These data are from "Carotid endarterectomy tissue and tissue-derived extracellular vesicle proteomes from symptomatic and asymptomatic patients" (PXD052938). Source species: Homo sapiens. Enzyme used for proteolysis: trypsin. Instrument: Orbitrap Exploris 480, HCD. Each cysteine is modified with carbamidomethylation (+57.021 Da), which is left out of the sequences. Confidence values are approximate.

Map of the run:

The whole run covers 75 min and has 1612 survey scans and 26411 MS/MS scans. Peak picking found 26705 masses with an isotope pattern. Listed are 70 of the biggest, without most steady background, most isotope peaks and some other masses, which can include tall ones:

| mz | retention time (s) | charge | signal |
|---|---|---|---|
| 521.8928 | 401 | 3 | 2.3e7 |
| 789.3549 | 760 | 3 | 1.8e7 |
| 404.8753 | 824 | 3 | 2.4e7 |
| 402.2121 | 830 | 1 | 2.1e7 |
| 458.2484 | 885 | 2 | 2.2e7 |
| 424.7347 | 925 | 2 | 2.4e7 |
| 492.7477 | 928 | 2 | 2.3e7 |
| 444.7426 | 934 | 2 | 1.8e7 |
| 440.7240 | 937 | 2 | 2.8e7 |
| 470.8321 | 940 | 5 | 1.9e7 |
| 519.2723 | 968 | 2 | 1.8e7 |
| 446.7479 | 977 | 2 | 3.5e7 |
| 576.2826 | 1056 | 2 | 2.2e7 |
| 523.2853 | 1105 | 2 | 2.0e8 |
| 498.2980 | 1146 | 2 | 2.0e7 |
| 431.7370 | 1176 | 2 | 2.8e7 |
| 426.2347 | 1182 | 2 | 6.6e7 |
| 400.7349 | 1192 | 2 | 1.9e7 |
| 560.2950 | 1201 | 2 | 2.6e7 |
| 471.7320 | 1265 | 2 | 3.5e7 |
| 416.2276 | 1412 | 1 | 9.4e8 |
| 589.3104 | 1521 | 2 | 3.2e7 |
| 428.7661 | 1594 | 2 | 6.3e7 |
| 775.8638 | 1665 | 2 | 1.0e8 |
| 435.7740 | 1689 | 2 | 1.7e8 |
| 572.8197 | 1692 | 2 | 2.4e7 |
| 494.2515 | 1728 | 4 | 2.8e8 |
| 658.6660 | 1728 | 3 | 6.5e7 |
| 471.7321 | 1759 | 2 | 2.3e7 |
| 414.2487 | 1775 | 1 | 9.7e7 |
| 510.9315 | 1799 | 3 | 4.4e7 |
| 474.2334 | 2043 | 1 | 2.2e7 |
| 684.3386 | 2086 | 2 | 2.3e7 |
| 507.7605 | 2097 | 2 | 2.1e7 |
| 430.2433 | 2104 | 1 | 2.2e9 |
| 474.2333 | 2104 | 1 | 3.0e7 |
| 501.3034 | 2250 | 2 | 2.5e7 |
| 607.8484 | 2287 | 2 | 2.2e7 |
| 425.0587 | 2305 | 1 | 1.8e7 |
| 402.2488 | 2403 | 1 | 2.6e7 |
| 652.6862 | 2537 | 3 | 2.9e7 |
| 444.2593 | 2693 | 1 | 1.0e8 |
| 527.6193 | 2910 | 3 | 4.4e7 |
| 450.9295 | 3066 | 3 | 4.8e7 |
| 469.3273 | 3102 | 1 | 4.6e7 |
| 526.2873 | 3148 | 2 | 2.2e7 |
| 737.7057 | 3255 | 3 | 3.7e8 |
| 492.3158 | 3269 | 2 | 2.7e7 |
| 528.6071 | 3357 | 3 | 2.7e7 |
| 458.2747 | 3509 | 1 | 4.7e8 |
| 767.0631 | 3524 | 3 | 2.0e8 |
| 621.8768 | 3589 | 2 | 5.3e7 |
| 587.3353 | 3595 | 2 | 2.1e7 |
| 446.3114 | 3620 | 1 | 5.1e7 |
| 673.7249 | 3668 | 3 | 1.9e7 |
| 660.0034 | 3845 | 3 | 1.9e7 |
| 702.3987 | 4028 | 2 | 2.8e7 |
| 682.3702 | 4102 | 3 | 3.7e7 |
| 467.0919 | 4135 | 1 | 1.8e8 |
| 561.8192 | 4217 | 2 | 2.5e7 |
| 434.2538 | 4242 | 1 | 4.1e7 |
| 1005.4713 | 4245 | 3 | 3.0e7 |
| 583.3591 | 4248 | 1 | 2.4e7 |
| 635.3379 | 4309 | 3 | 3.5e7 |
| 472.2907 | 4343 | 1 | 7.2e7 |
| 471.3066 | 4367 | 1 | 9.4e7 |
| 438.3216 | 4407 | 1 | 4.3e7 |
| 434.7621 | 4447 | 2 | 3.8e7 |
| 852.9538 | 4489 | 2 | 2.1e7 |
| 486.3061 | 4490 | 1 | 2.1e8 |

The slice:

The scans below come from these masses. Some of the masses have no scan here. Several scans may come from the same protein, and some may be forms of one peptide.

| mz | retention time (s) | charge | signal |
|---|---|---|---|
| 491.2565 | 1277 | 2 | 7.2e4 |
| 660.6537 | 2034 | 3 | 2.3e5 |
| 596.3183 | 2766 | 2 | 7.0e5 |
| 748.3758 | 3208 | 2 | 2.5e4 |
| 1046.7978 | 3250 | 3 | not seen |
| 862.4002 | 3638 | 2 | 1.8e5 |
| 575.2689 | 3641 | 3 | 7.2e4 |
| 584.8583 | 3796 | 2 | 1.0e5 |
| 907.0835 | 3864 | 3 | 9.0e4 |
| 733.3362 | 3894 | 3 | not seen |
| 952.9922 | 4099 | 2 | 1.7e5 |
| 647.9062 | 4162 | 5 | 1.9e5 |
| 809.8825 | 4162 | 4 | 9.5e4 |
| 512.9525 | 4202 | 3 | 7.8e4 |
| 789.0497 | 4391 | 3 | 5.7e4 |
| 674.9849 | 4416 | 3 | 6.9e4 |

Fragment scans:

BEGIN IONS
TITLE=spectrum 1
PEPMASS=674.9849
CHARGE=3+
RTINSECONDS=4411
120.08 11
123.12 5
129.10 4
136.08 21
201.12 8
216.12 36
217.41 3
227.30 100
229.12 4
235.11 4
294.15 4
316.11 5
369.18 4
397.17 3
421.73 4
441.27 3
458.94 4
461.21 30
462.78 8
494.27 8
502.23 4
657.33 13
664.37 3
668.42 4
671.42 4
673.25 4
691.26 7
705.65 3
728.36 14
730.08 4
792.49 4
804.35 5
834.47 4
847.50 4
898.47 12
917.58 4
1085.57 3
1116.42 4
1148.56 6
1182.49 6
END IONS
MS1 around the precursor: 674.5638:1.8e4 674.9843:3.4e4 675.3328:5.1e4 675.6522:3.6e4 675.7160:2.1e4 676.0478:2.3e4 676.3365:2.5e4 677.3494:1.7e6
Assignments:
y2 294.15
y4 494.27
y5 657.33
y6 728.36
y8 898.47
y10 1148.56
b3 316.11
b6 691.26
b7 804.35
b11 1182.49
y1-H2O 129.10
y6-CH4SO 664.37
y8-CH4SO 834.47
b4-H2O 397.17
b6-H2O 673.25
immonium Y 136.08
Interpretation: EDAVEM(ox)LASYGLAYSLM(ox)K, probability 99%
Source protein: Mineralization regulator ANKH (ANKH, Q9HCJ1)

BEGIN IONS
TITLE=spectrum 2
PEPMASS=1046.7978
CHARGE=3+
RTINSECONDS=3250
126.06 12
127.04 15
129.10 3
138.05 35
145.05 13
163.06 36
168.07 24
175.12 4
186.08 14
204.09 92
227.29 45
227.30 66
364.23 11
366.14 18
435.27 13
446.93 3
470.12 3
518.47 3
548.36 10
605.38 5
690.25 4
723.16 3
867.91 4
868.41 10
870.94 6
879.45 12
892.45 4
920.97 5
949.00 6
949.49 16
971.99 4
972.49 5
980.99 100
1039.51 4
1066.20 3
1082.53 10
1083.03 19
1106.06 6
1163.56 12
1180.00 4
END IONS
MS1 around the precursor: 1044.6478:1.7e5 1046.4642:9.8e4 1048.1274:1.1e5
Assignments:
y1 175.12
b3 364.23
b4 435.27
b5 548.36
b6 605.38
b9 892.45
b10 1039.51
ox HexNAc fragment 138.05
ox HexNAc-2H2O 168.07
ox HexNAc-H2O 186.08
ox HexNAc 204.09
ox HexHexNAc 366.14
Y0^2+ 879.45
Y1^2+ 980.99
Y2^2+ 1082.53
Y3^2+ 1163.56
Y2^2+ isotope 1083.03
Interpretation: LLHALGGDDFLGM(ox)LN(HexNAc2Hex6)R as its M+2 isotope, probability 90%
Source protein: Prenylcysteine oxidase 1 (PCYOX1, Q9UHG3)

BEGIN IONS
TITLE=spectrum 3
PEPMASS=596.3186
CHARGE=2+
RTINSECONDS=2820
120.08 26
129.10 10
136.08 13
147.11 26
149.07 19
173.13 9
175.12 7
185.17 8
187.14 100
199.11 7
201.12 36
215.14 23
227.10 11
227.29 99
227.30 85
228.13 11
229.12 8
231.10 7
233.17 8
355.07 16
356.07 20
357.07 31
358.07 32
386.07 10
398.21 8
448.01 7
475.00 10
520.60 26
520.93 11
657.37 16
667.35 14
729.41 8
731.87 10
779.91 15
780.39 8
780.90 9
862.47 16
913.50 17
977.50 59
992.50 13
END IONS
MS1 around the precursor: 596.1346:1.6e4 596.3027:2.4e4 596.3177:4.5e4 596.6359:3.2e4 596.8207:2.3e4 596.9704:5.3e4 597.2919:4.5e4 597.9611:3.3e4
Assignments: none made
Interpretation: not identified

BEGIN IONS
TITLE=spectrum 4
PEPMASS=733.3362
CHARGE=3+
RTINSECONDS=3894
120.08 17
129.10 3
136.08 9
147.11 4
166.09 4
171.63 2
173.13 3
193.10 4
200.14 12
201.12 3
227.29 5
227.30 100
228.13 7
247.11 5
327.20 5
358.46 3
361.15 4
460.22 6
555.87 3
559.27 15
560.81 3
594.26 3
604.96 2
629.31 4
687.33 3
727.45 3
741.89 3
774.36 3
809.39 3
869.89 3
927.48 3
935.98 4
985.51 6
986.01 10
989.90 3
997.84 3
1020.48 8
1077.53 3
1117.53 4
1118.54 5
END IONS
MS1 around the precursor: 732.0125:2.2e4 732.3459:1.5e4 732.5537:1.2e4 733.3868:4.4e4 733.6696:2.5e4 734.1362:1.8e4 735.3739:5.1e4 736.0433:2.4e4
Assignments:
y1 147.11
y8 1020.48
y9 1117.53
y9^2+ 559.27
y14^2+ 869.89
b2 247.11
b3 361.15
b4 460.22
y1-H2O 129.10
y2-H2O 200.14
y2-NH3 201.12
y5-H2O 629.31
immonium F 120.08
immonium Y 136.08
y9 isotope 1118.54
Interpretation: VM(ox)NVPDFDFPPEFYEHAK, probability 90%
Source protein: Guanine nucleotide-binding protein G(s) subunit alpha isoforms short (GNAS, P63092)

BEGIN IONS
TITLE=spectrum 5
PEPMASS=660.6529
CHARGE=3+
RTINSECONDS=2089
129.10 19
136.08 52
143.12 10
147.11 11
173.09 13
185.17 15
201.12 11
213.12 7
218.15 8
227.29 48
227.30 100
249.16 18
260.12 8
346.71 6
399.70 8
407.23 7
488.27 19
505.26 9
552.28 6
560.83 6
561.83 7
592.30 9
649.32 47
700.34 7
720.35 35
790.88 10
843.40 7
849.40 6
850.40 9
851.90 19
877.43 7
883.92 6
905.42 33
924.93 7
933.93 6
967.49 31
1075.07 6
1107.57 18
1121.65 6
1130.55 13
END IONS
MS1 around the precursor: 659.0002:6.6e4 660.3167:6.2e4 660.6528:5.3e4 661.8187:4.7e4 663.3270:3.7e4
Assignments:
y1 147.11
y2 218.15
y5 505.26
y6 592.30
y7 649.32
y8 720.35
y9 849.40
y15^2+ 851.90
b7 967.49
b8 1130.55
y1-H2O 129.10
y2-NH3 201.12
y16-NH3^2+ 924.93
a2 249.16
immonium Y 136.08
y9 isotope 850.40
Interpretation: IYYRELEYEAGSGTEAK as its M+1 isotope, probability 99%
Source protein: Protein sidekick-1 (SDK1, Q7Z5N4)

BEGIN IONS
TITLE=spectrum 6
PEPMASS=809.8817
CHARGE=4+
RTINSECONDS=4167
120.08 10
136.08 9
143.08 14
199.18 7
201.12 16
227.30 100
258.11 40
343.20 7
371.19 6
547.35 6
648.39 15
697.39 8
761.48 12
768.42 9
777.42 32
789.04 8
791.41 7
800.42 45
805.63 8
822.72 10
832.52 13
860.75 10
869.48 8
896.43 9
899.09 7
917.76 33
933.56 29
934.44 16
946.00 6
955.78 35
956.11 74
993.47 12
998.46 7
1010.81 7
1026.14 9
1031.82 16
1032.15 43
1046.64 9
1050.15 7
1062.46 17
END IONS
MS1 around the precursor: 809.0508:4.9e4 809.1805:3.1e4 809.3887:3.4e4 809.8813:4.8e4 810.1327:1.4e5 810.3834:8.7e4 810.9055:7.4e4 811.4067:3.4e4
Assignments:
y8 1062.46
y19^3+ 789.04
y20^3+ 822.72
y23^3+ 917.76
y24^3+ 955.78
y25^3+ 993.47
y26^3+ 1031.82
b2 143.08
b3 258.11
b4 371.19
y8-CH4SO 998.46
a4 343.20
immonium F 120.08
y24^3+ isotope 956.11
y26^3+ isotope 1032.15
Interpretation: AADLNGDLTATREEFTAFLHPEEFEHM(ox)K as its M+1 isotope, probability 75% / AADLNGDLTATREEFTAFLHP(ox)EEFEHMK as its M+1 isotope, probability 10%
These differ only in where the modification sits.
Source protein: Reticulocalbin-1 (RCN1, Q15293)

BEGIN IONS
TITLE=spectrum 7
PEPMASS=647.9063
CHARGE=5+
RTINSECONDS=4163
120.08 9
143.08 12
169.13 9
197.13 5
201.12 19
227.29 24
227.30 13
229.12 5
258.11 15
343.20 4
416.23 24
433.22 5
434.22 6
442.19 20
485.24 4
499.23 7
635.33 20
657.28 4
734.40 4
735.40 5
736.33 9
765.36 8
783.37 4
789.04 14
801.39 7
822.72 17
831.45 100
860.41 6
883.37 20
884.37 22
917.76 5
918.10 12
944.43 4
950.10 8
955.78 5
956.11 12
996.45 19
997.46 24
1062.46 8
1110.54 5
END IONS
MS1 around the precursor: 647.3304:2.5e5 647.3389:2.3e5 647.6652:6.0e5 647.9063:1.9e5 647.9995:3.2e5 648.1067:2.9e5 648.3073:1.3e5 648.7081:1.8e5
Assignments:
y8 1062.46
y18^3+ 765.36
y19^3+ 789.04
y20^3+ 822.72
y21^3+ 860.41
y23^3+ 917.76
y24^3+ 955.78
b2 143.08
b3 258.11
b5 485.24
b7 657.28
immonium F 120.08
y23^3+ isotope 918.10
y24^3+ isotope 956.11
Interpretation: AADLNGDLTATREEFTAFLHPEEFEHM(ox)K, probability 90%
Source protein: Reticulocalbin-1 (RCN1, Q15293)
Probably mixed in: LAM(ox)QEFM(ox)ILPVGAANFR (3+, m/z 647.33): y6 635.33, y7 734.40, b6 736.33, y8 831.45, b7 883.37, b8 996.45

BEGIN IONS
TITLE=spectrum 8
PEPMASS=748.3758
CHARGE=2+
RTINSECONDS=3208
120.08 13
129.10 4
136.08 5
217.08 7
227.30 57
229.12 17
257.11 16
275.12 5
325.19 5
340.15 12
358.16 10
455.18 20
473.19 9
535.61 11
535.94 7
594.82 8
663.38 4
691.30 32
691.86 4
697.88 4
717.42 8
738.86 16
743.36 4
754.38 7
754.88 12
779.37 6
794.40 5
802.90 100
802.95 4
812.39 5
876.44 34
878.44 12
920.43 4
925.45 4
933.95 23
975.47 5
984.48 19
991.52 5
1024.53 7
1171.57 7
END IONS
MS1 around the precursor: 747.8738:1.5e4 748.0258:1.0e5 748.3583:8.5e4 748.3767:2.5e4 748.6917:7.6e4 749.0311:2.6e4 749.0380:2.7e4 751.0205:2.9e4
Assignments:
y9 1024.53
y10 1171.57
b3 325.19
y1-H2O 129.10
immonium Y 136.08
Interpretation: NPLM(ox)YLTGVQTDK, probability 60%
Source protein: Integrin alpha-2 (ITGA2, P17301), if the peptide is right

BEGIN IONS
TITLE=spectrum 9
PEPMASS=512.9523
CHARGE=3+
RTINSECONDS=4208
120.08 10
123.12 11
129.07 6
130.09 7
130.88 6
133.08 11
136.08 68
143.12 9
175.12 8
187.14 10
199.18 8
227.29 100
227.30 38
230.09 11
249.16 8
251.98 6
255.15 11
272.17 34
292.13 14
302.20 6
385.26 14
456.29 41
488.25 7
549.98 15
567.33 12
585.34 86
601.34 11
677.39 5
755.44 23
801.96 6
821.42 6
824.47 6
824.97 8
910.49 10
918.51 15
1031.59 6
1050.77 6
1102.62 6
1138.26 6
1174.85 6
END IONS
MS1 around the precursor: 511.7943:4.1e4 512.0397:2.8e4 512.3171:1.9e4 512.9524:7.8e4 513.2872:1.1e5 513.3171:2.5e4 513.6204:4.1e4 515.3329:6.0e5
Assignments:
y1 175.12
y2 272.17
y3 385.26
y4 456.29
y5 585.34
y7 755.44
y8 918.51
y9 1031.59
b2 129.07
b3 292.13
y2-NH3 255.15
y5-H2O 567.33
b5-H2O 488.25
b6-H2O 601.34
b8-H2O 821.42
immonium Y 136.08
Interpretation: AGYLTLYGIEALPR, probability 99%
Source protein: Prostacyclin synthase (PTGIS, Q16647)

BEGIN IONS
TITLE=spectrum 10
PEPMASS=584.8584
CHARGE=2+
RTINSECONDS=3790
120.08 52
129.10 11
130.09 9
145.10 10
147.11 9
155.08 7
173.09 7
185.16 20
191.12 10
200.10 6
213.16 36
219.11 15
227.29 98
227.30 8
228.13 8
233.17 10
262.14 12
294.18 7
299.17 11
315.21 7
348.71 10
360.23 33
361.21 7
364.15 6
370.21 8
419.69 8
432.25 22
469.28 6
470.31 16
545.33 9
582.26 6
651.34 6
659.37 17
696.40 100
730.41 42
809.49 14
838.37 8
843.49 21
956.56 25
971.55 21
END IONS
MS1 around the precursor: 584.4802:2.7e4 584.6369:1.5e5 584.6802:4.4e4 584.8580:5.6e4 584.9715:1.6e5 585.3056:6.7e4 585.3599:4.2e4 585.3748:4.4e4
Assignments:
y4 470.31
y6 696.40
y6^2+ 348.71
y7 809.49
y8 956.56
b2 213.16
b3 360.23
a2 185.16
immonium F 120.08
Interpretation: VLFLPEPVVR, probability 90%
Source protein: Protein sidekick-1 (SDK1, Q7Z5N4)
Probably mixed in: FASFEAQGALANIAVDK (3+, m/z 584.64): y1 147.11, b2 219.11, y2 262.14, y3 361.21, y4 432.25, y5 545.33, b5 582.26, y6 659.37, y7 730.41, b8 838.37, y8 843.49, y10 971.55

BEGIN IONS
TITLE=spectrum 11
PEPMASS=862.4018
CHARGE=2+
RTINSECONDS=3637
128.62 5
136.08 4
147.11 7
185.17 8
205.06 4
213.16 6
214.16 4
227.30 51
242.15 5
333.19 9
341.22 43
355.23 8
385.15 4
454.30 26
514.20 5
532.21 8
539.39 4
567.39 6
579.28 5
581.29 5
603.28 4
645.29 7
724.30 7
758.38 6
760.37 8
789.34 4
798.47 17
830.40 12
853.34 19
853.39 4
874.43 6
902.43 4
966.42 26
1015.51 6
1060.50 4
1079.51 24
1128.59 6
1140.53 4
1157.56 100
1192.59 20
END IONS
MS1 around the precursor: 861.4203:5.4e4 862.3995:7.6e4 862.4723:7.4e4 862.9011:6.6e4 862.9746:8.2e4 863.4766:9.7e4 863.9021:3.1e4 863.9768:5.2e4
Assignments:
y1 147.11
y2 333.19
y5 724.30
y6 853.34
y7 966.42
y8 1079.51
y9 1192.59
y12^2+ 760.37
b2 205.06
b5 532.21
b6 645.29
b7 758.38
y6-CH4SO 789.34
y7-CH4SO 902.43
y8-CH4SO 1015.51
y9-CH4SO 1128.59
b4-H2O 385.15
b5-H2O 514.20
b6-CH4SO 581.29
p-CH4SO^2+ 830.40
p-H2O^2+ 853.39
Interpretation: M(ox)GPTELLIEM(ox)EDWK, probability 99%
Source protein: Fibrinogen beta chain (FGB, P02675)
Probably mixed in: IVQILPWEQNEQVK (2+, m/z 862.47): b2 213.16, b3 341.22, b4 454.30, b5 567.39, y7 874.43, y8 1060.50, y9 1157.56

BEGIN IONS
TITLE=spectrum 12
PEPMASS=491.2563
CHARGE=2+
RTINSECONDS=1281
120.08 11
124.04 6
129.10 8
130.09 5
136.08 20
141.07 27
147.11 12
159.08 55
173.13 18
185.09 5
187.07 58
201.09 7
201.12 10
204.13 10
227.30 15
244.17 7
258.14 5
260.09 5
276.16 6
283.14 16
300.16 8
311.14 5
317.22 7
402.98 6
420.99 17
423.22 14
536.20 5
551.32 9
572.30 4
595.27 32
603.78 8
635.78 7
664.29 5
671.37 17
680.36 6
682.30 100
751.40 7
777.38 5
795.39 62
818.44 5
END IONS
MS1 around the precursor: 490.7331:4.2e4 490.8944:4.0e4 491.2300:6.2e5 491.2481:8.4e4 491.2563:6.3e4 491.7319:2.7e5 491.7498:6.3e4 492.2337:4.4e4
Assignments:
y1 147.11
y2 244.17
y5 572.30
y6 671.37
y7 818.44
b2 311.14
y1-H2O 129.10
y1-NH3 130.09
a2 283.14
immonium F 120.08
immonium Y 136.08
Interpretation: YFVEAQPK, probability 90%
Source protein: Serum amyloid P-component (APCS, P02743)

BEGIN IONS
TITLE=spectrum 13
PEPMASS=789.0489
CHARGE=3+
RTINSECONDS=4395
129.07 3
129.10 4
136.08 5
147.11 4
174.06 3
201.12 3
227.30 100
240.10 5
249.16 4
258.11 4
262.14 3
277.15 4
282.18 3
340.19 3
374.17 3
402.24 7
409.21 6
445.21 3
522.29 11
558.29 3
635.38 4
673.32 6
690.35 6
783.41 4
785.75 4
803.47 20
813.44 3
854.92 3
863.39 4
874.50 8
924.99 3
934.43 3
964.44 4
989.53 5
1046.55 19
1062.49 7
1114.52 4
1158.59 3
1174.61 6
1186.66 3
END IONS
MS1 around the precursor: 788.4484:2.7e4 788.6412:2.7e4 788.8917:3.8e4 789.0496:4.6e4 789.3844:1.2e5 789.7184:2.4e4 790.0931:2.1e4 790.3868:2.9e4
Assignments:
y1 147.11
y2 262.14
y3 409.21
y4 522.29
y5 635.38
y7 803.47
y7^2+ 402.24
y8 874.50
y9 989.53
y10 1046.55
y11 1174.61
b3 340.19
b5 558.29
b6 673.32
b7 863.39
b8 934.43
b9 1062.49
y1-H2O 129.10
internal QE-H2O 240.10
internal QE 258.11
internal PAI 282.18
internal PEF 374.17
internal PEFA 445.21
Interpretation: LPEFADW(kyn)AQEQGDAPAILFDK, probability 90%
Source protein: HLA class II histocompatibility antigen, DM alpha chain (HLA-DMA, P28067)

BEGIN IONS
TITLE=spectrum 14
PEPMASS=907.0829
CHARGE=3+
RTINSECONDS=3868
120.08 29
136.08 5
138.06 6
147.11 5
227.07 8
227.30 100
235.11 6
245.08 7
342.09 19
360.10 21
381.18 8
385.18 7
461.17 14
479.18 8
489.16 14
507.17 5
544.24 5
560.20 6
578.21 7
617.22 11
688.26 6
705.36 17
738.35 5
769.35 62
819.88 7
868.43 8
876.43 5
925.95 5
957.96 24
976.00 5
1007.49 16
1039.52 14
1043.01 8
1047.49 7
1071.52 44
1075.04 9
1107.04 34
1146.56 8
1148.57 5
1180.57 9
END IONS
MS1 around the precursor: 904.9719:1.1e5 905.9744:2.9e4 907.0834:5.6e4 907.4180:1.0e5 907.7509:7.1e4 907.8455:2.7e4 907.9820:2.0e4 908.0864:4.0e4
Assignments:
y1 147.11
y3 381.18
y4 544.24
y6 769.35
y6^2+ 385.18
y7 868.43
y14^2+ 738.35
y15^2+ 819.88
y16^2+ 876.43
y17^2+ 957.96
y18^2+ 1007.49
y19^2+ 1043.01
y20^2+ 1071.52
y21^2+ 1107.04
y22^2+ 1180.57
b2 245.08
b3 360.10
b4 507.17
b5 578.21
y6-CH4SO 705.36
y11-H2O 1148.57
y17-CH4SO^2+ 925.95
y20-CH4SO^2+ 1039.52
y21-CH4SO^2+ 1075.04
b2-H2O 227.07
b3-H2O 342.09
b4-H2O 489.16
b5-H2O 560.20
b6-H2O 617.22
b7-H2O 688.26
a4 479.18
immonium F 120.08
immonium Y 136.08
Interpretation: EDDFAGAVYIYHGDAGGIVPQYSM(ox)K, probability 99%
Source protein: Integrin alpha-9 (ITGA9, Q13797)

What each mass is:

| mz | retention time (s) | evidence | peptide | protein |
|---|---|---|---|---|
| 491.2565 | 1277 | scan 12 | YFVEAQPK | APCS |
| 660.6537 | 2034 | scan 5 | IYYRELEYEAGSGTEAK as its M+1 isotope | SDK1 |
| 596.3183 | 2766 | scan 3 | unassigned | - |
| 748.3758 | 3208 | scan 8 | NPLM(ox)YLTGVQTDK (uncertain) | ITGA2, if the peptide is right |
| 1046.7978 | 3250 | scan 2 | LLHALGGDDFLGM(ox)LN(HexNAc2Hex6)R as its M+2 isotope | PCYOX1 |
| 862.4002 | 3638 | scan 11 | M(ox)GPTELLIEM(ox)EDWK | FGB |
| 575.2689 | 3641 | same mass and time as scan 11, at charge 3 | M(ox)GPTELLIEM(ox)EDWK | FGB |
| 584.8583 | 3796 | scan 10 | VLFLPEPVVR | SDK1 |
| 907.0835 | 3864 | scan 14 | EDDFAGAVYIYHGDAGGIVPQYSM(ox)K | ITGA9 |
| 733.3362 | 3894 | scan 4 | VM(ox)NVPDFDFPPEFYEHAK | GNAS |
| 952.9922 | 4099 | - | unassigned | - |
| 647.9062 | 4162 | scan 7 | AADLNGDLTATREEFTAFLHPEEFEHM(ox)K | RCN1 |
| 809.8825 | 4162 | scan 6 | AADLNGDLTATREEFTAFLHPEEFEHM(ox)K as its M+1 isotope (site uncertain) | RCN1 |
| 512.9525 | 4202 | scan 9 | AGYLTLYGIEALPR | PTGIS |
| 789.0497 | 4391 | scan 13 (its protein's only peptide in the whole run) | LPEFADW(kyn)AQEQGDAPAILFDK | HLA-DMA (rests on one peptide) |
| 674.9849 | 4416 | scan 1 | EDAVEM(ox)LASYGLAYSLM(ox)K | ANKH |

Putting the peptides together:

- Scans 5 and 10: 2 peptides of Protein sidekick-1 (SDK1, Q7Z5N4). These scans cover residues 1616-1632 and 1755-1764 of its 2213 residues.